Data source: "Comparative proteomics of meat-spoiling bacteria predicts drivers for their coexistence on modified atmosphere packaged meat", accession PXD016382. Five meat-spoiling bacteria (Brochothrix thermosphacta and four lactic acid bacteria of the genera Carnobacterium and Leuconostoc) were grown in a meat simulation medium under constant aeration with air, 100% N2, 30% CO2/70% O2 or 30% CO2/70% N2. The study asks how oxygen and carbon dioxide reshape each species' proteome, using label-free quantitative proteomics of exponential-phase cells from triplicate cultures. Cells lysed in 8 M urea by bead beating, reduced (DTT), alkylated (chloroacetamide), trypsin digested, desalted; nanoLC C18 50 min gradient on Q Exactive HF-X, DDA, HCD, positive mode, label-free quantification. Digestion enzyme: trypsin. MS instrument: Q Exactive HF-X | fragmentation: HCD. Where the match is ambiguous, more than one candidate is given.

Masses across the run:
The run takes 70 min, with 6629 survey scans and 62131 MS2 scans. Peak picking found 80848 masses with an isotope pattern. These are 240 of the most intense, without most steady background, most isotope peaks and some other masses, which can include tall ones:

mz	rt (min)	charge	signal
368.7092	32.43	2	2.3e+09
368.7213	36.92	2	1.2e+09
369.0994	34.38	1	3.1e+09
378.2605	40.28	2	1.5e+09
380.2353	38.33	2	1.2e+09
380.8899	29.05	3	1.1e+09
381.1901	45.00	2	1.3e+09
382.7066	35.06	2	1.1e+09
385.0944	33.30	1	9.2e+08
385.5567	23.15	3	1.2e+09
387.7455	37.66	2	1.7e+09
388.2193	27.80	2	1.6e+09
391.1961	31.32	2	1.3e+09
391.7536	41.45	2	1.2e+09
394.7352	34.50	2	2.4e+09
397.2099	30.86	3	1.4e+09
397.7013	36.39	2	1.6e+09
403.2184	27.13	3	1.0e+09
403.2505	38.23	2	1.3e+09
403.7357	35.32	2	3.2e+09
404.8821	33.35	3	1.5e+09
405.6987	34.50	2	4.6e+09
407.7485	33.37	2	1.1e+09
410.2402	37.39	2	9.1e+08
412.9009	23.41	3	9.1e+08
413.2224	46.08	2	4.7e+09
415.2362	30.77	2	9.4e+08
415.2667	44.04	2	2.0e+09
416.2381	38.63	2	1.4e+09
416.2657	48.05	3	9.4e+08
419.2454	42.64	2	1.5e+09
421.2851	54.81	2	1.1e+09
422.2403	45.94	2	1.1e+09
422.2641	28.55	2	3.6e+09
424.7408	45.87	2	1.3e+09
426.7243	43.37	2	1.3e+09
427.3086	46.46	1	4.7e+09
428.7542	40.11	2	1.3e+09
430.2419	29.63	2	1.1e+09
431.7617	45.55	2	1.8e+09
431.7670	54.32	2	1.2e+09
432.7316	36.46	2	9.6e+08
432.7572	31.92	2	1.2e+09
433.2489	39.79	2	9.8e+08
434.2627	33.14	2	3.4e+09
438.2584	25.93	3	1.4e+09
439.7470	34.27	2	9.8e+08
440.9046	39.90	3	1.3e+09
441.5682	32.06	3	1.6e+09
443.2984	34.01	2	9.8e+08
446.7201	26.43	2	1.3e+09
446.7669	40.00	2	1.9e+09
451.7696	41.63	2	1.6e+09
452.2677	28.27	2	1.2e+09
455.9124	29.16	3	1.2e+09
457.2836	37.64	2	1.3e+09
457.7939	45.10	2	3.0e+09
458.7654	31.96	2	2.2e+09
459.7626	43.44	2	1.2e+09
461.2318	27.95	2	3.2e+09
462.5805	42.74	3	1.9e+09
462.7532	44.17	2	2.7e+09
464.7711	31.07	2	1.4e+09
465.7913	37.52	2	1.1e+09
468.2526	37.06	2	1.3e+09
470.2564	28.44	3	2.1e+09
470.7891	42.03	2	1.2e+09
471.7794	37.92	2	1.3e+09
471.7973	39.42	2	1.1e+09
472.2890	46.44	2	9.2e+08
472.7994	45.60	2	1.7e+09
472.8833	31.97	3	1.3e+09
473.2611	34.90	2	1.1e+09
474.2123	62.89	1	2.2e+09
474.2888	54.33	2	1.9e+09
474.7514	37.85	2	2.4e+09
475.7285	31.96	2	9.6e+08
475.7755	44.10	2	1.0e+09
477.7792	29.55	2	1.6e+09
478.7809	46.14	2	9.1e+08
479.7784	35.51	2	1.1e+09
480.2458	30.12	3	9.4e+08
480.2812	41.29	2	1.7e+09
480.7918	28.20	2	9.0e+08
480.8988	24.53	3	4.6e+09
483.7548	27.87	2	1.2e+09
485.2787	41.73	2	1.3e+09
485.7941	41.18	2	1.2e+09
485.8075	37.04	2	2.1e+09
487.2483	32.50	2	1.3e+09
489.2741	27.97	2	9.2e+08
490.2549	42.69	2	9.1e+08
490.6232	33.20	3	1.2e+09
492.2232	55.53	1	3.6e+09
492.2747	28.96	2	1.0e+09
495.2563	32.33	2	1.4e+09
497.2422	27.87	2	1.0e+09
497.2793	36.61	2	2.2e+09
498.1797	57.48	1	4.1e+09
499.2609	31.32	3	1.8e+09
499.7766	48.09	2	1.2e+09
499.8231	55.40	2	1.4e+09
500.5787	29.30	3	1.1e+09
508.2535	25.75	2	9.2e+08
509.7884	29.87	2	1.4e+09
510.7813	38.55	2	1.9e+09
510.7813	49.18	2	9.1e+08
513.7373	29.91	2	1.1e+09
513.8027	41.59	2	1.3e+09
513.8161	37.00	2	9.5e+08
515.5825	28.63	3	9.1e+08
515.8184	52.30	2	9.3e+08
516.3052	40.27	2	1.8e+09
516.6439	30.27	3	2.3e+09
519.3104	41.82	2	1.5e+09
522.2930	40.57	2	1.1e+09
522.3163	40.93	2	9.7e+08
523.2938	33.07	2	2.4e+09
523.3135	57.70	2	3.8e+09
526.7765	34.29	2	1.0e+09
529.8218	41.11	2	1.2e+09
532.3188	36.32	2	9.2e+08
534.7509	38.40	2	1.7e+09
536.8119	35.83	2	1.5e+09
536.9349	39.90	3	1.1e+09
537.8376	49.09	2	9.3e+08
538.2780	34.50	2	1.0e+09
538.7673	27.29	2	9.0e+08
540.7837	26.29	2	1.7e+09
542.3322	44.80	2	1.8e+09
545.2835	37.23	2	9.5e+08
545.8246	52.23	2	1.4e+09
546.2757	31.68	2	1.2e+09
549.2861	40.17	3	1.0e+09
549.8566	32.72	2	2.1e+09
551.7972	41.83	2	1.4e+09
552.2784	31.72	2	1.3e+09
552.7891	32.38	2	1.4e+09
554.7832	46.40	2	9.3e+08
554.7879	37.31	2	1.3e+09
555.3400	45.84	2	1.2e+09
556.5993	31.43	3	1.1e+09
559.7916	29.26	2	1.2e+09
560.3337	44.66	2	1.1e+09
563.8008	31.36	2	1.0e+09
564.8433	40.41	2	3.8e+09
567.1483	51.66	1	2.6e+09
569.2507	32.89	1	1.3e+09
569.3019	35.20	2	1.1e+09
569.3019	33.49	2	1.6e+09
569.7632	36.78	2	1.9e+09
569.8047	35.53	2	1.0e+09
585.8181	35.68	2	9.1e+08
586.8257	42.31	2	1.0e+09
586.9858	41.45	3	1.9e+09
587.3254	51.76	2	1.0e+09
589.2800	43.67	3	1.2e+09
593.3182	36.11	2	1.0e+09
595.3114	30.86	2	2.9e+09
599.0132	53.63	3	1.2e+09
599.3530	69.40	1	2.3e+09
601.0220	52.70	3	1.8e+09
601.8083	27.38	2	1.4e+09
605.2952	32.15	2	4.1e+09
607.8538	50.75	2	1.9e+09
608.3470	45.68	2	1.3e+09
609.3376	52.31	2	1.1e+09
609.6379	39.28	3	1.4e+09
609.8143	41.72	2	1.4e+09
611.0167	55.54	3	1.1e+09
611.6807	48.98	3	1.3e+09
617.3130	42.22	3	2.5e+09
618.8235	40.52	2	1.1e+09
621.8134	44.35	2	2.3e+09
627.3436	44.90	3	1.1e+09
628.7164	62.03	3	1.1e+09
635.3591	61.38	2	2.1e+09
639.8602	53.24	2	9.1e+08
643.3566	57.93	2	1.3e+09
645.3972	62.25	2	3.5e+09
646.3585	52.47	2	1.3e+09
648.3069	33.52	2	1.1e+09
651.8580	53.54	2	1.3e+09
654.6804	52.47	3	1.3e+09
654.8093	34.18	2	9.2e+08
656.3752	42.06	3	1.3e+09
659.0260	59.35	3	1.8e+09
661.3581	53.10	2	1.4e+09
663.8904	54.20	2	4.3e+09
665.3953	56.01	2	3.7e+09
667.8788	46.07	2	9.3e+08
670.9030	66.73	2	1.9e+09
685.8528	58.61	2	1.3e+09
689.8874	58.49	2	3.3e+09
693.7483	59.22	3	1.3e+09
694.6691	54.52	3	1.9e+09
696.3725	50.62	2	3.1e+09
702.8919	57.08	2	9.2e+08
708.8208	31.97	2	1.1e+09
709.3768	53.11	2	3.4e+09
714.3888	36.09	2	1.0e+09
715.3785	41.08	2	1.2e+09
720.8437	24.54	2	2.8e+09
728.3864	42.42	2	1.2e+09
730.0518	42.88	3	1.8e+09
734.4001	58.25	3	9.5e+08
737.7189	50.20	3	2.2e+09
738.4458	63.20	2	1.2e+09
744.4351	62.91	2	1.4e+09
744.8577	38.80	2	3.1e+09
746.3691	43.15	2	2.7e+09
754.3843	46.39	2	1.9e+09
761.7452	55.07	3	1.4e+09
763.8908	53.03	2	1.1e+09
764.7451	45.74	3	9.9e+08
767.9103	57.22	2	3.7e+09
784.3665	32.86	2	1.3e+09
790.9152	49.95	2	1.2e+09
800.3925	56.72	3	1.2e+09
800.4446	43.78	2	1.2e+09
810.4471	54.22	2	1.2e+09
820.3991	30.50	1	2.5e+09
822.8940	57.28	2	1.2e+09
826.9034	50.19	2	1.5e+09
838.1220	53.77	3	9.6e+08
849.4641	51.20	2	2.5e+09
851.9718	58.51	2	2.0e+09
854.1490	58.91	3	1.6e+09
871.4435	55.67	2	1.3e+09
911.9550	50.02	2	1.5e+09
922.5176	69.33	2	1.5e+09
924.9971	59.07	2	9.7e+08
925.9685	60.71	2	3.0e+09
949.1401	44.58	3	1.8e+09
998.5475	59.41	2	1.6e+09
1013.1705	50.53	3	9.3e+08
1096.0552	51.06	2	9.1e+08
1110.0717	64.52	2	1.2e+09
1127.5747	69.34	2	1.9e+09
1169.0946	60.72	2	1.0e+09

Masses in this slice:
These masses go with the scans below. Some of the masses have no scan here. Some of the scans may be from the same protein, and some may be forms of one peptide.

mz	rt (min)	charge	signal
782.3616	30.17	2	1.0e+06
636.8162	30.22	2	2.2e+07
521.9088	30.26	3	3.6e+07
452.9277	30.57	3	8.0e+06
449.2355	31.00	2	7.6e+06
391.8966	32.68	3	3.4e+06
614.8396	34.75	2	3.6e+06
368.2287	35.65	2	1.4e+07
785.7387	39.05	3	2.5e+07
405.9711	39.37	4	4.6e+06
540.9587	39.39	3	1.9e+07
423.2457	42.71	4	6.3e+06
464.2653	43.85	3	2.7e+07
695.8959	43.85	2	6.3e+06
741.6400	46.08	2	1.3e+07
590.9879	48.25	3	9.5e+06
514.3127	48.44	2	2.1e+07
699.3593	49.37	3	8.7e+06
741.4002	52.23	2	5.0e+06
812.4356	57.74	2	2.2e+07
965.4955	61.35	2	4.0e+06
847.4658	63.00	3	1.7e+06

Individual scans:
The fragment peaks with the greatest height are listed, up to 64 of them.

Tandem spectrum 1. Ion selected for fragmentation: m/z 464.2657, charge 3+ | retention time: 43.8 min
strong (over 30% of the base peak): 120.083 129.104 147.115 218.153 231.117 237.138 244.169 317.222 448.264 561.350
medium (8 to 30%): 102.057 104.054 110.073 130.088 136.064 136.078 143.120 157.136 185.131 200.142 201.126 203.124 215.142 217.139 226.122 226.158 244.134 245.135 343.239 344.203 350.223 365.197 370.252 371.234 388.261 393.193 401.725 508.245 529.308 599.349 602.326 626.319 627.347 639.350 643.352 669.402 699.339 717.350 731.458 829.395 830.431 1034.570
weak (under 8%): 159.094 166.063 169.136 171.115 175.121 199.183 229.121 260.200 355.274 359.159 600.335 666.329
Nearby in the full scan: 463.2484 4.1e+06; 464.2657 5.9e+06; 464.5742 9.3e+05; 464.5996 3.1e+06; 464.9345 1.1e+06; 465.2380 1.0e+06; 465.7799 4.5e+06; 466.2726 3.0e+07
Fragment assignments:
mz,ion
104.054,imm. M
129.104,y1-H2O
130.088,y1-NH3
147.115,y1
200.142,y2-H2O
201.126,a2
218.153,y2
229.121,b2
317.222,y3
344.203,internal LMV
359.159,internal DKD
371.234,internal SGLL
448.264,y4
561.350,y5
639.350,y12 2+
699.339,b7-H2O
717.350,b7
731.458,y7
830.431,b8
1034.570,y10
Peptide call: IDKDTSGLLMVAK [very strong]

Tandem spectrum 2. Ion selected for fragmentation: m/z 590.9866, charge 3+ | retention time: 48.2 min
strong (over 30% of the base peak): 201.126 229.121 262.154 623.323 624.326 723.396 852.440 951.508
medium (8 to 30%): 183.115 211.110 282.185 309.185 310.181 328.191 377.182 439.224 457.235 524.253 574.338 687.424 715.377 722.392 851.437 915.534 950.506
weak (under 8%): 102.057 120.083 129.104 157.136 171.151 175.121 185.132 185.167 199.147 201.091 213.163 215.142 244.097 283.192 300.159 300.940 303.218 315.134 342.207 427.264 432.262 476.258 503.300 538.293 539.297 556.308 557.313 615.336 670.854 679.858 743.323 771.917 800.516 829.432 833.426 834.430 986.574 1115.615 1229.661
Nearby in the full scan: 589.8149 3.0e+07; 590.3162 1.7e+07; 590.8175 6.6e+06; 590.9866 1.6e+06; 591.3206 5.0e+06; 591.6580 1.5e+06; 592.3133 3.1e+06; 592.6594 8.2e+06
Fragment assignments:
mz,ion
102.057,imm. E
175.121,y1
201.126,a2
211.110,b2-H2O
229.121,b2
300.159,internal DLA
303.218,y2
315.134,internal AEN
342.207,b3
432.262,y3
503.300,y4
557.313,y5-NH3
574.338,y5
615.336,y11 2+
670.854,y12-H2O 2+
679.858,y12 2+
687.424,y6
715.377,y13 2+
771.917,y14 2+
800.516,y7
829.432,y15 2+
915.534,y8
986.574,y9
1115.615,y10
1229.661,y11
Peptide call: IDLAENEADILAAEKR [very strong]
Probably mixed in: EVVEVVFDSR (2+), giving y2 262.154, b3 328.191, y3 377.182, b4 457.235, y4 524.253, b5 556.308, y5 623.323, y6 722.392, y7 851.437, y8 950.506

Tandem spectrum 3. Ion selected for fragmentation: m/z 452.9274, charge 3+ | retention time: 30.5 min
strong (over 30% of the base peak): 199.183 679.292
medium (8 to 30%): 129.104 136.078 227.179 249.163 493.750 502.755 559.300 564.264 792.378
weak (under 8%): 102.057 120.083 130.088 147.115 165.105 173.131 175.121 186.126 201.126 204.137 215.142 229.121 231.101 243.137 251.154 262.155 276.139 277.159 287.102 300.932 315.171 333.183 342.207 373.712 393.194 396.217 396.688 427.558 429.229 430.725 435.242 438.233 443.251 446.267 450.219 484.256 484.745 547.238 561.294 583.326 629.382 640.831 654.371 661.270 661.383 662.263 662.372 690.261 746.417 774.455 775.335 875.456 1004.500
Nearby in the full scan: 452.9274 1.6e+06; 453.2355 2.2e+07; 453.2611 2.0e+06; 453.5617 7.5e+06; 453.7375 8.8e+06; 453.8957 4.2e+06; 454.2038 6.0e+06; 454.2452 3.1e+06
Fragment assignments:
mz,ion
130.088,y1-NH3
147.115,y1
396.217,y11 3+
484.256,b5
583.326,b6
Peptide call: LGNQAVIAEDAKK [weak]

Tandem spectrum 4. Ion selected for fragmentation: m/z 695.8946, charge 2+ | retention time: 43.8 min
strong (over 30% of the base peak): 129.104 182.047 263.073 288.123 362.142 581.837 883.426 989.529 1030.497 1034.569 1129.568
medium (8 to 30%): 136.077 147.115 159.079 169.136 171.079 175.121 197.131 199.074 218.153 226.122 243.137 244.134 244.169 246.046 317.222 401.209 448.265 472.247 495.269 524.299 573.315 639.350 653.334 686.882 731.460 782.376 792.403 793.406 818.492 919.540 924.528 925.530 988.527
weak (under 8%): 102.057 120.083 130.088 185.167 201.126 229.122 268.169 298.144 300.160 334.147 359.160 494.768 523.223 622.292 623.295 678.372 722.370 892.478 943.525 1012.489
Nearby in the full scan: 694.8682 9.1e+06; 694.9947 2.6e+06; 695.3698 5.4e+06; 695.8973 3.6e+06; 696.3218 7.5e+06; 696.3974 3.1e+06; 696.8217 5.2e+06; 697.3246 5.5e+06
Same neutral mass as scan 1, in a different charge state and at about the same time. The peaks in common include that scan's b2, y1, y2, y3, y4, y7, y10 and y12 2+.
Fragment assignments:
mz,ion
129.104,y1-H2O
130.088,y1-NH3
147.115,y1
201.126,a2
218.153,y2
229.122,b2
317.222,y3
359.160,internal DKD
448.265,y4
472.247,b4
581.837,y11 2+
639.350,y12 2+
686.882,prec-H2O 2+
731.460,y7
818.492,y8
919.540,y9
943.525,b9
1034.569,y10
Peptide call: IDKDTSGLLMVAK [very strong]
Probably mixed in: DM[Oxidation]VFTEEYSVR (2+), giving y1 175.121, b2 263.073, b3 362.142, y5 653.334, y6 782.376, y7 883.426, y8 1030.497, y9 1129.568

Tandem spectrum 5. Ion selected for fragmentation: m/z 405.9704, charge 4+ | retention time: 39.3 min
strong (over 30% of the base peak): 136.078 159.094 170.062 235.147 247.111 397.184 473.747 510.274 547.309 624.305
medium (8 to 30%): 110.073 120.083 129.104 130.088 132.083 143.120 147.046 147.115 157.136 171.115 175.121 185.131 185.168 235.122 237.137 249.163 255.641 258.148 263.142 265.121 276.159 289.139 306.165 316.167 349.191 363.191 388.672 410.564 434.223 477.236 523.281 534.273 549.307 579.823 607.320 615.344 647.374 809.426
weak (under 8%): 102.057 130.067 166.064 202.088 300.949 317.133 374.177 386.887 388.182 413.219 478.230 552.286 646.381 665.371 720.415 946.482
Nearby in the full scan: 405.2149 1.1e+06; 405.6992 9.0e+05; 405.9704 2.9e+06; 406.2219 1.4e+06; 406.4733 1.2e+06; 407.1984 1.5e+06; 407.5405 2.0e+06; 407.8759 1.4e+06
Fragment assignments:
mz,ion
102.057,a1
110.073,imm. H
129.104,y1-H2O
130.088,y1-NH3
136.078,imm. Y
147.115,y1
255.641,y4 2+
258.148,y2-H2O
265.121,a2
276.159,y2
316.167,y8 3+
349.191,y9 3+
374.177,b3-H2O
386.887,y10 3+
410.564,y11 3+
413.219,y3
473.747,y8 2+
510.274,y4
523.281,y9 2+
579.823,y10 2+
615.344,y11 2+
809.426,y7
946.482,y8
Peptide call: EYVALVHGEIPHEK [very strong]

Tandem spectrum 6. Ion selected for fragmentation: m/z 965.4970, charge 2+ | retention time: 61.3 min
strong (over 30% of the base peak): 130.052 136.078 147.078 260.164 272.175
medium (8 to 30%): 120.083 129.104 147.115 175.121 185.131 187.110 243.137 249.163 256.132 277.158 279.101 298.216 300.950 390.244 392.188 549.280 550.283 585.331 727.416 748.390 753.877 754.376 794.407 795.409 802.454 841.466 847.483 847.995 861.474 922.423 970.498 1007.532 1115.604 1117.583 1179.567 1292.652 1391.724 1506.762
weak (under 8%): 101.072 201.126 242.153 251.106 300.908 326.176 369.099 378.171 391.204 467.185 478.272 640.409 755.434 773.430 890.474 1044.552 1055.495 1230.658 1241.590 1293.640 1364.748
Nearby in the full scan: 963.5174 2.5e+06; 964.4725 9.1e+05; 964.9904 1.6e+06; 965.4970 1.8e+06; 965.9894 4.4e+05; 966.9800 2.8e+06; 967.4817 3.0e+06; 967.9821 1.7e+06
Fragment assignments:
mz,ion
101.072,imm. Q
130.052,y1-NH3
136.078,imm. Y
147.078,y1
187.110,b2
242.153,y2-H2O
243.137,y2-NH3
256.132,b3-H2O
260.164,y2
378.171,internal VDY
392.188,internal DYL
467.185,internal SSYE
753.877,b14 2+
754.376,b14 2+ 13C
922.423,b9
1179.567,b11
1292.652,b12
1391.724,b13
1506.762,b14
Peptide call: VSSYEDAGIKELVDYLQ via the M+1 peak [very strong]

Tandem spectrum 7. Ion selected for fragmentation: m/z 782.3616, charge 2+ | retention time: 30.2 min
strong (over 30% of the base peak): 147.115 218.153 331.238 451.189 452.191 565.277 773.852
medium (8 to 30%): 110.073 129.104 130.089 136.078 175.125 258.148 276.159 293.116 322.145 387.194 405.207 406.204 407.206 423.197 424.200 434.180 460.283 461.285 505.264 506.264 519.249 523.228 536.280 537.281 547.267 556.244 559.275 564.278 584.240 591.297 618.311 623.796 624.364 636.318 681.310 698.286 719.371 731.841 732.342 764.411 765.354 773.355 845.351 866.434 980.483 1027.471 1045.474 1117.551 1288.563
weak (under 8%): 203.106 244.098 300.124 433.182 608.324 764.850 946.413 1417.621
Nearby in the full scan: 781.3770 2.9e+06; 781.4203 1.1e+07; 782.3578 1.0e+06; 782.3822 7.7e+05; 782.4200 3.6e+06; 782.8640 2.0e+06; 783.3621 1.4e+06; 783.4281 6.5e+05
Fragment assignments:
mz,ion
110.073,imm. H
129.104,y1-H2O
130.089,y1-NH3
147.115,y1
203.106,b2
258.148,y2-H2O
276.159,y2
300.124,b3-H2O
387.194,y3-H2O
405.207,y3
519.249,y4
556.244,a5
559.275,y9 2+
584.240,b5
618.311,y5
623.796,y10 2+
681.310,y11 2+
698.286,b6
719.371,y6
731.841,y12 2+
732.342,y12 2+ 13C
773.355,prec-H2O 2+
773.852,prec-NH3 2+
845.351,b7
866.434,y7
946.413,b8
980.483,y8
1027.471,b9-H2O
1045.474,b9
1117.551,y9
1288.563,b11
1417.621,b12
Peptide call: TTDEHNFTVNEEK [very strong]

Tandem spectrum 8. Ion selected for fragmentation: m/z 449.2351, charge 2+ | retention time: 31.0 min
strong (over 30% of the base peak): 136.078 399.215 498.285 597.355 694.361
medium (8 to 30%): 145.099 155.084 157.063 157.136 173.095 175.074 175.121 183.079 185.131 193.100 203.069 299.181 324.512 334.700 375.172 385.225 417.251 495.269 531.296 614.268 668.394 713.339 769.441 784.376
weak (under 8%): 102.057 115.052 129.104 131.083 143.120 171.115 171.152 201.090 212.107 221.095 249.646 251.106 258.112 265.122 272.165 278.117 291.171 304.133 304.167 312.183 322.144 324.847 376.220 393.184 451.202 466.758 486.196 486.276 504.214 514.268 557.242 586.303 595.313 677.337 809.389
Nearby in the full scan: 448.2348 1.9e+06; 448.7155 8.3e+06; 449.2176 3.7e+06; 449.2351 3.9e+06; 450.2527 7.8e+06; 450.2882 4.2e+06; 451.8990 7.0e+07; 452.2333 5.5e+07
Fragment assignments:
mz,ion
129.104,y1-H2O
136.078,imm. Y
157.136,a2
185.131,b2
291.171,y3
451.202,y4
614.268,y5
713.339,y6
784.376,y7
Peptide call: IAVYC[Carbamidomethyl]GSK [very strong]
Probably mixed in: SDYNLER (2+), giving y1 175.121, b2 203.069, y2 304.167, y3 417.251, y4 531.296, y5 694.361, y6 809.389

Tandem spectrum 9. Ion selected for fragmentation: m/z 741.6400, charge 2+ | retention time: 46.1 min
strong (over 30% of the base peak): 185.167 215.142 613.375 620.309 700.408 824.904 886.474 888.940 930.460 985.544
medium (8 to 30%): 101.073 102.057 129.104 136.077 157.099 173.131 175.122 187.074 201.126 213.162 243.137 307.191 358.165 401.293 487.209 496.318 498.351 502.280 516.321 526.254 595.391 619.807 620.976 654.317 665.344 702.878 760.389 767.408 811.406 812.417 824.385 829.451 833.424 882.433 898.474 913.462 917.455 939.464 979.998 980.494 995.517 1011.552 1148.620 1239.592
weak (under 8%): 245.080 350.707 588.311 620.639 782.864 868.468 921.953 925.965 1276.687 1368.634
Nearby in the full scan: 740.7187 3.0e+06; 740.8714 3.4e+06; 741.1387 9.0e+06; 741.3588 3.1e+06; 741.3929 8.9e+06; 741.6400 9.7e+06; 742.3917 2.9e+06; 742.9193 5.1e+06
Fragment assignments: no assignments
Peptide call: not identified

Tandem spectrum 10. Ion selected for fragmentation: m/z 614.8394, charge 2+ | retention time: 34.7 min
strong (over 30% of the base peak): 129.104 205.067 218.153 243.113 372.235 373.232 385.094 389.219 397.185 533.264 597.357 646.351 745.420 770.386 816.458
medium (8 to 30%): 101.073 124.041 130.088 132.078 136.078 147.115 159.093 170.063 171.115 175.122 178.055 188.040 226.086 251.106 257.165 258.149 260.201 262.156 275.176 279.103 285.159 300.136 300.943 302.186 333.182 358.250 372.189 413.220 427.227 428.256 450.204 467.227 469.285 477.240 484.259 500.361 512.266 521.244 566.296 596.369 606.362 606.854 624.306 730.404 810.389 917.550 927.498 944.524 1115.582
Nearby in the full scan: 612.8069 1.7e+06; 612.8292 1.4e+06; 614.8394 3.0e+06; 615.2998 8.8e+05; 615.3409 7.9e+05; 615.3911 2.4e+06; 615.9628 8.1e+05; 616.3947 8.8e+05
Fragment assignments:
mz,ion
101.073,imm. Q
129.104,y1-H2O
130.088,y1-NH3
147.115,y1
171.115,b2
218.153,y2
257.165,a3
285.159,b3
300.136,internal GNQ
333.182,y3
413.220,b4
467.227,b5-NH3
484.259,b5
533.264,y5
566.296,b6-NH3
646.351,y6
745.420,y7
816.458,y8
927.498,y9-NH3
944.524,y9
1115.582,y11
Peptide call: LGNQAVIAEDAK [very strong]

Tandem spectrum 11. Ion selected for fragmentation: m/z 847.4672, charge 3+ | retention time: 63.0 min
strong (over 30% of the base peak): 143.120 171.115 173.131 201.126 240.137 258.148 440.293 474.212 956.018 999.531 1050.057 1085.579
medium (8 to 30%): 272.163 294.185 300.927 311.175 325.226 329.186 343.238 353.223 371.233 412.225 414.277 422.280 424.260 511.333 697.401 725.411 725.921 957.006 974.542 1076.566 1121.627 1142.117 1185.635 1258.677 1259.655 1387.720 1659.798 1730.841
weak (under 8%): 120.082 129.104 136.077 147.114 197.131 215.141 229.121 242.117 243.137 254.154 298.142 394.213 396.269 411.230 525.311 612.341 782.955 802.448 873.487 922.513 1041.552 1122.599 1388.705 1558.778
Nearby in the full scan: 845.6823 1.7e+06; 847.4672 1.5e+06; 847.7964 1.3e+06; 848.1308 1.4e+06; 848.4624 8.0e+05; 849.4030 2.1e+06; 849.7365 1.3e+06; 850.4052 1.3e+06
Fragment assignments:
mz,ion
120.082,imm. F
129.104,y1-H2O
136.077,imm. Y
143.120,a2
147.114,y1
171.115,b2
173.131,internal IS-CO
197.131,internal PV
201.126,internal IS
215.141,internal EL-CO
240.137,b3-H2O
243.137,internal EL
254.154,internal SIA-H2O
258.148,b3
272.163,internal SIA
294.185,internal PPV
298.142,internal PAE
325.226,y3-H2O
343.238,y3
353.223,b4-H2O
371.233,b4
394.213,internal QAPP
411.230,internal PAEL
422.280,y4-H2O
424.260,b5-H2O
440.293,y4
511.333,y5
525.311,b6-H2O
612.341,b7-H2O
802.448,y7
873.487,y8
956.018,y17 2+
974.542,y9
999.531,y18 2+
1041.552,y19-NH3 2+
1050.057,y19 2+
1076.566,y20-H2O 2+
1085.579,y20 2+
1142.117,y21 2+
1185.635,y22 2+
1258.677,y11
1387.720,y12
Peptide call: GISIATSPAELLEHFTAYQAPPVK [very strong]

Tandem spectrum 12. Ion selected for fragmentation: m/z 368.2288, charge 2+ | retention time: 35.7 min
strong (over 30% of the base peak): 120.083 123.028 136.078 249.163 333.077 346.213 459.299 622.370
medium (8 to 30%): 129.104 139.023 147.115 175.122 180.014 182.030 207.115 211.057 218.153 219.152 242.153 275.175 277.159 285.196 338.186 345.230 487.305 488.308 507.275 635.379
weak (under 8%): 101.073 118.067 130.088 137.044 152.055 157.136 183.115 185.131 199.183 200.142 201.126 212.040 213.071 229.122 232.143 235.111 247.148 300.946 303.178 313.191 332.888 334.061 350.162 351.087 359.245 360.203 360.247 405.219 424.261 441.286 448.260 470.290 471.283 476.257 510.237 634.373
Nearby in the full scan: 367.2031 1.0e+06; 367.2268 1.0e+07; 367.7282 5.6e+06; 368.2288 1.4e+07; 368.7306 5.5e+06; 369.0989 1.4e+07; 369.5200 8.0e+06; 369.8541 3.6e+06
Fragment assignments:
mz,ion
129.104,y1-H2O
130.088,y1-NH3
136.078,imm. Y
147.115,y1
157.136,internal LA-CO
185.131,internal LA
200.142,y2-H2O
201.126,y2-NH3
218.153,y2
242.153,internal LAG
249.163,a2
275.175,y3
277.159,b2
313.191,internal LAGA
346.213,y4
405.219,internal YLAG
459.299,y5
622.370,y6
Peptide call: LYLAGAK [very strong]

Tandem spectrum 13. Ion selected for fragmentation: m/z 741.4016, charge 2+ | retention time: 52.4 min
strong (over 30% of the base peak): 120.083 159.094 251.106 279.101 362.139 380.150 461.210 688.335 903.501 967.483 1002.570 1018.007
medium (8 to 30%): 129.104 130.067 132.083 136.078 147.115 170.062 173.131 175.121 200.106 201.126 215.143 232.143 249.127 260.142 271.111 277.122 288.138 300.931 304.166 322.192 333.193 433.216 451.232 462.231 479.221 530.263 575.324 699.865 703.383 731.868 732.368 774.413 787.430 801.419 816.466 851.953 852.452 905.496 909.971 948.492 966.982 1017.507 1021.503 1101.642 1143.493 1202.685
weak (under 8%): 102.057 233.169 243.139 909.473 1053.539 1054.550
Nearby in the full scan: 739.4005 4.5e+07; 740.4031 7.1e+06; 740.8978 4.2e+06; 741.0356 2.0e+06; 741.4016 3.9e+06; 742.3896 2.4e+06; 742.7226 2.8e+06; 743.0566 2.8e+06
Fragment assignments:
mz,ion
102.057,imm. E
136.078,imm. Y
173.131,internal TV-CO
175.121,y1
201.126,internal TV
215.143,internal LE-CO
232.143,y2
243.139,internal LE
251.106,a2
279.101,b2
333.193,y3
362.139,b3-H2O
380.150,b3
461.210,b4-H2O
479.221,b4
575.324,y5
703.383,y6
816.466,y7
903.501,y8
1002.570,y9
1101.642,y10
1202.685,y11
Peptide call: DYTVVSLQLETGR via the M+1 peak [very strong]

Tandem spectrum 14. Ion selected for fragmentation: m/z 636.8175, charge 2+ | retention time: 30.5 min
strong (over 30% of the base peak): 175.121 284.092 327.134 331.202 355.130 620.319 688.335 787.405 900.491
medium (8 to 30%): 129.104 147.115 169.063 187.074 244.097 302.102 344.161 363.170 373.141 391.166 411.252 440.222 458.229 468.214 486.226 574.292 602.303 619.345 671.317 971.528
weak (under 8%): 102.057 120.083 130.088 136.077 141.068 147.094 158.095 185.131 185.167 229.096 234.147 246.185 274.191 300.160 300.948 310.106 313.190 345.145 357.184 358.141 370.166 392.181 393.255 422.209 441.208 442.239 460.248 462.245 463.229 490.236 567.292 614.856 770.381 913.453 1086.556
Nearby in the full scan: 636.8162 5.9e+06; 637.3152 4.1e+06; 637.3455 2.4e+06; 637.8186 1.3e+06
Fragment assignments:
mz,ion
102.057,a1
129.104,y1-H2O
130.088,y1-NH3
147.115,y1
169.063,b2-H2O
185.131,internal AL
187.074,b2
229.096,internal NN
234.147,y2
244.097,internal NE
284.092,b3-H2O
300.160,internal DAL
302.102,b3
313.190,y3-H2O
331.202,y3
345.145,a4
355.130,b4-H2O
357.184,internal GDAL
358.141,internal NNE
373.141,b4
442.239,y4-H2O
458.229,a5
460.248,y4
468.214,b5-H2O
486.226,b5
574.292,y5
688.335,y6
770.381,y7-NH3
787.405,y7
900.491,y8
971.528,y9
1086.556,y10
Peptide call: EGDALVNNEPSK [very strong]

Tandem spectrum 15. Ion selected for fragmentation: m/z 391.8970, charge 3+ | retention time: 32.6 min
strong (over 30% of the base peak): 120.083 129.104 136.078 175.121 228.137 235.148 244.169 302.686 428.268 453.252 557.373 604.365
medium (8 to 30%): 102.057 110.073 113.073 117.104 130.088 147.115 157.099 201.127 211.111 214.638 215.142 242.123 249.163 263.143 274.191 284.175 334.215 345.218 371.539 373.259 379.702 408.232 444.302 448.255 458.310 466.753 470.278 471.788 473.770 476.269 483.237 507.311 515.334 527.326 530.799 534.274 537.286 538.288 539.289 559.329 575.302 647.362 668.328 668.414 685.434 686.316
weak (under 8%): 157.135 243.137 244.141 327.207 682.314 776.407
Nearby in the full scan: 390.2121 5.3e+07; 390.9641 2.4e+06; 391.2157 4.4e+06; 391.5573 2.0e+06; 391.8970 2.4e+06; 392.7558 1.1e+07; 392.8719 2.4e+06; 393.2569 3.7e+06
Fragment assignments:
mz,ion
102.057,imm. E
110.073,imm. H
129.104,y1-H2O
130.088,y1-NH3
136.078,imm. Y
147.115,y1
284.175,y2
379.702,y6-H2O 2+
466.753,y8 2+
527.326,b5
530.799,y9 2+
534.274,y4
647.362,y5
776.407,y6
Peptide call: IKGVELSYHK [strong]
Probably mixed in: VQVITPK (2+), giving b2 228.137, y2 244.169, b3 327.207, y3 345.218, y5 557.373, y6 685.434

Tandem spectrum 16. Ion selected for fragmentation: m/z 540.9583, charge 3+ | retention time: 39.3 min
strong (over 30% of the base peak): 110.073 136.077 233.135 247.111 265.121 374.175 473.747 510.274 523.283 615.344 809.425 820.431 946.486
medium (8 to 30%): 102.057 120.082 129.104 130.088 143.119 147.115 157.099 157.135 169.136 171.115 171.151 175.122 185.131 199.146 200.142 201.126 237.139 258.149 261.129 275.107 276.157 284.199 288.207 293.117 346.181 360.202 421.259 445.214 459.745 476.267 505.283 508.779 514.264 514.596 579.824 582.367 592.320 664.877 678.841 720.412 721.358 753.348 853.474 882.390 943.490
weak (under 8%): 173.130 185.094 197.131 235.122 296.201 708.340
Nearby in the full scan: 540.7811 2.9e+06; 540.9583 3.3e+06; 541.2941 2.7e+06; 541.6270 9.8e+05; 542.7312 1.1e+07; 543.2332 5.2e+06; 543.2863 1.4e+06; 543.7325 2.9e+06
Same neutral mass as scan 5, at another charge and at about the same time. The peaks in common include scan 5's y2, y4, y7, y8, y8 2+, y9 2+, y10 2+ and y11 2+.
Fragment assignments:
mz,ion
102.057,a1
110.073,imm. H
129.104,y1-H2O
130.088,y1-NH3
136.077,imm. Y
143.119,internal VA-CO
147.115,y1
157.135,internal AL-CO
171.115,internal VA
185.131,internal AL
235.122,internal PH
237.139,internal VH
258.149,y2-H2O
265.121,a2
275.107,b2-H2O
276.157,y2
284.199,internal VAL
293.117,b2
374.175,b3-H2O
421.259,internal ALVH
445.214,b4-H2O
473.747,y8 2+
510.274,y4
523.283,y9 2+
579.824,y10 2+
615.344,y11 2+
664.877,y12 2+
809.425,y7
946.486,y8
Peptide call: EYVALVHGEIPHEK [very strong]
Probably mixed in: M[Oxidation]IVESPNFK (2+), giving b2 261.129, b3 360.202, y4 505.283, y5 592.320, y6 721.358, y7 820.431

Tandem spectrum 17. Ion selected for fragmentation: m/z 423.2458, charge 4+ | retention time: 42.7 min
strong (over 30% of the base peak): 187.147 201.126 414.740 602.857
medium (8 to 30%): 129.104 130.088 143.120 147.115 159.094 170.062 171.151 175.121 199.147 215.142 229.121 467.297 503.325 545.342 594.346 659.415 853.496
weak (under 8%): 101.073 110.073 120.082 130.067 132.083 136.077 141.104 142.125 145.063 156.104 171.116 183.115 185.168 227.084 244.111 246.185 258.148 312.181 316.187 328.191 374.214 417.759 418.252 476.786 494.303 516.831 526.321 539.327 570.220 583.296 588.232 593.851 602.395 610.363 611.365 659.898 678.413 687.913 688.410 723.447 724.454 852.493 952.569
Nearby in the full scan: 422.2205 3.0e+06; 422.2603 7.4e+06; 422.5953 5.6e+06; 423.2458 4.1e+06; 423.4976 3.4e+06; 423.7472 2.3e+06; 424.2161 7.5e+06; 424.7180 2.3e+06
Fragment assignments:
mz,ion
110.073,imm. H
175.121,y1
201.126,a2
229.121,b2
258.148,internal LSG
312.181,y2
417.759,y7 2+
467.297,y8 2+
516.831,y9 2+
545.342,y10 2+
594.346,y11-NH3 2+
602.857,y11 2+
678.413,y6
687.913,y13 2+
688.410,y13 2+ 13C
Peptide call: DLSGIN[Deamidated]GVVRPGIVHR [weak]

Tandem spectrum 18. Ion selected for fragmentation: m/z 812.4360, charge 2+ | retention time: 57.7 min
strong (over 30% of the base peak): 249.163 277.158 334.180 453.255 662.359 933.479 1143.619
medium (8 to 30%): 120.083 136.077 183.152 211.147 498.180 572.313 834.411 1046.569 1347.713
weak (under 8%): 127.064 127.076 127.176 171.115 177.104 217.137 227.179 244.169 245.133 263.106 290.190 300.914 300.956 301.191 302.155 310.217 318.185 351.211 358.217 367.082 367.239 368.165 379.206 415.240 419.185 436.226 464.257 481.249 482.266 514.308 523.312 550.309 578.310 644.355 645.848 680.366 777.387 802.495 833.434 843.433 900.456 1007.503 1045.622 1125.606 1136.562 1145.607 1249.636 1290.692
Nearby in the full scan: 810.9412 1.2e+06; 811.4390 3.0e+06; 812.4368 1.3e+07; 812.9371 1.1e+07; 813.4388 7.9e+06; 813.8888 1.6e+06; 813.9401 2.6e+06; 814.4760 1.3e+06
Fragment assignments:
mz,ion
120.083,imm. F
136.077,imm. Y
171.115,internal IG
183.152,internal PI-CO
211.147,internal PI
217.137,internal FP-CO
244.169,y2
245.133,internal FP
249.163,a2
277.158,b2
301.191,y3
302.155,internal GFP
310.217,internal PIV
318.185,internal IGF
334.180,b3
358.217,internal FPI
367.239,internal PIVG
415.240,internal IGFP
453.255,a4
464.257,y4
481.249,b4
482.266,internal PIVGD
550.309,a5
572.313,y11 2+
578.310,b5
645.848,y12 2+
662.359,y6
777.387,y7
834.411,y8
933.479,y9
1046.569,y10
1125.606,y11-H2O
1143.619,y11
1290.692,y12
1347.713,y13
Peptide call: YIGFPIVGDPTYGPK [very strong]

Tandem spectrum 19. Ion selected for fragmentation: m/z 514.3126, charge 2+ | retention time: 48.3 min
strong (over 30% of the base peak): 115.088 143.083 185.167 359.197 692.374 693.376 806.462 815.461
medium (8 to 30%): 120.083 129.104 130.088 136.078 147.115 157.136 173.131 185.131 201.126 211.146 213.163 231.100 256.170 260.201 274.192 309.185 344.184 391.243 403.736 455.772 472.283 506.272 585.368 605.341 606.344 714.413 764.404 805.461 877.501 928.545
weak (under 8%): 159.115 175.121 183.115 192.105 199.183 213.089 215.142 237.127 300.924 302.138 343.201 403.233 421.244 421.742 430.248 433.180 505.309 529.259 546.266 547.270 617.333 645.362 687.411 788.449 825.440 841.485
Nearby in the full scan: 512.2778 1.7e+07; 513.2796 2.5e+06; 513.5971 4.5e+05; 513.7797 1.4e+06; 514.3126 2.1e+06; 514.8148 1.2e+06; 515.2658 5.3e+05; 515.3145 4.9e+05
Fragment assignments:
mz,ion
129.104,y1-H2O
130.088,y1-NH3
147.115,y1
185.167,a2
213.163,b2
344.184,internal LTE
359.197,y3
455.772,y8-H2O 2+
472.283,y4
505.309,prec-H2O 2+
585.368,y5
714.413,y6
815.461,y7
928.545,y8
Peptide call: VLTELLPDK [very strong]

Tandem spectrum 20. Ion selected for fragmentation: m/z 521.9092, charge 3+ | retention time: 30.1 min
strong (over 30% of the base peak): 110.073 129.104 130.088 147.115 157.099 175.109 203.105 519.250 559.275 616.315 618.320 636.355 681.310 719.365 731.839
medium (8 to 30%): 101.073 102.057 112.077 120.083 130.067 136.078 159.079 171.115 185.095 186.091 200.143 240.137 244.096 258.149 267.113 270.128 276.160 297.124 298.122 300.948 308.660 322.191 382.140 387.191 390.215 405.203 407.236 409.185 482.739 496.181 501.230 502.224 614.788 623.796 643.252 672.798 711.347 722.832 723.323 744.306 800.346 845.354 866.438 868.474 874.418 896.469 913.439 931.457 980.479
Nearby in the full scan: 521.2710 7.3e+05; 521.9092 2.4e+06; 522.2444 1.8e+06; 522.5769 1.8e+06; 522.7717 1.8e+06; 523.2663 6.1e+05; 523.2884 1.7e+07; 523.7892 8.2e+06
The same neutral mass as scan 7, in a different charge state and at about the same time. Recurring here: scan 7's y5, y6, y7, y8, y9 2+, y10 2+, y11 2+ and y12 2+.
Fragment assignments:
mz,ion
102.057,imm. E
110.073,imm. H
120.083,imm. F
129.104,y1-H2O
130.088,y1-NH3
147.115,y1
175.109,a2
185.095,b2-H2O
203.105,b2
244.096,internal NE
258.149,y2-H2O
267.113,internal EH
276.160,y2
382.140,internal DEH
387.191,y3-H2O
405.203,y3
502.224,y4-NH3
519.250,y4
559.275,y9 2+
614.788,y10-H2O 2+
618.320,y5
623.796,y10 2+
672.798,y11-NH3 2+
681.310,y11 2+
719.365,y6
722.832,y12-H2O 2+
723.323,y12-NH3 2+
731.839,y12 2+
845.354,b7
866.438,y7
980.479,y8
Peptide call: TTDEHNFTVNEEK [very strong]

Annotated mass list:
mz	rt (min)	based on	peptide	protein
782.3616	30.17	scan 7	TTDEHNFTVNEEK	Pseudouridine synthase (A0AAW9JMW6)
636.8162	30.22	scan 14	EGDALVNNEPSK	Pseudouridine synthase (A0AAW9JMW6)
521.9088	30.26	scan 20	TTDEHNFTVNEEK	Pseudouridine synthase (A0AAW9JMW6)
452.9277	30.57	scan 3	LGNQAVIAEDAKK (uncertain)	Cytokinin riboside 5'-monophosphate phosphoribohydrolase (A0AAW9JW69), if the peptide is right
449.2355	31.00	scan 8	IAVYC[Carbamidomethyl]GSK	Cytokinin riboside 5'-monophosphate phosphoribohydrolase (A0AAW9JW69)
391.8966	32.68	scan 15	IKGVELSYHK	EutP/PduV family microcompartment system protein (A0AAW9K303)
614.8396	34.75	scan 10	LGNQAVIAEDAK	Cytokinin riboside 5'-monophosphate phosphoribohydrolase (A0AAW9JW69)
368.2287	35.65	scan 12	LYLAGAK	EutP/PduV family microcompartment system protein (A0AAW9K303)
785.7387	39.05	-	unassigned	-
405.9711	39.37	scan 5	EYVALVHGEIPHEK	Pseudouridine synthase (A0AAW9JMW6)
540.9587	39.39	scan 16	EYVALVHGEIPHEK	Pseudouridine synthase (A0AAW9JMW6)
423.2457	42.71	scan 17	DLSGIN[Deamidated]GVVRPGIVHR (only a guess)	Pseudouridine synthase (A0AAW9JMW6), if the peptide is right
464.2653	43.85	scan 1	IDKDTSGLLMVAK	Pseudouridine synthase (A0AAW9JMW6)
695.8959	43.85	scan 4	IDKDTSGLLMVAK	Pseudouridine synthase (A0AAW9JMW6)
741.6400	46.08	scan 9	unassigned	-
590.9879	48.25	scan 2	IDLAENEADILAAEKR	EutP/PduV family microcompartment system protein (A0AAW9K303)
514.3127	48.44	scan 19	VLTELLPDK	Pseudouridine synthase (A0AAW9JMW6)
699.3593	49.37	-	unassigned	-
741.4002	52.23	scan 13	DYTVVSLQLETGR via the M+1 peak	Pseudouridine synthase (A0AAW9JMW6)
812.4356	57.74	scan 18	YIGFPIVGDPTYGPK	Pseudouridine synthase (A0AAW9JMW6)
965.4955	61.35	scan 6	VSSYEDAGIKELVDYLQ via the M+1 peak	EutP/PduV family microcompartment system protein (A0AAW9K303)
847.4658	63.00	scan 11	GISIATSPAELLEHFTAYQAPPVK	Cytokinin riboside 5'-monophosphate phosphoribohydrolase (A0AAW9JW69)

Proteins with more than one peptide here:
- Scans 1, 4, 5, 7, 13, 14, 16, 18, 19 and 20: 7 peptides of Pseudouridine synthase (RAK27_04640, A0AAW9JMW6). These scans cover residues 3-15, 21-29, 40-51, 138-150, 170-183, 221-233 and 243-257 of its 304 residues. Scan 17 may belong here too.
- Scans 2, 6, 12 and 15: 4 peptides of EutP/PduV family microcompartment system protein (RAK27_04020, A0AAW9K303). These scans cover residues 21-30, 99-121 and 126-142 of its 142 residues.
- Scans 8, 10 and 11: 3 peptides of Cytokinin riboside 5'-monophosphate phosphoribohydrolase (RAK27_09405, A0AAW9JW69). These scans cover residues 4-23 and 162-185 of its 187 residues. Scan 3 may belong here too.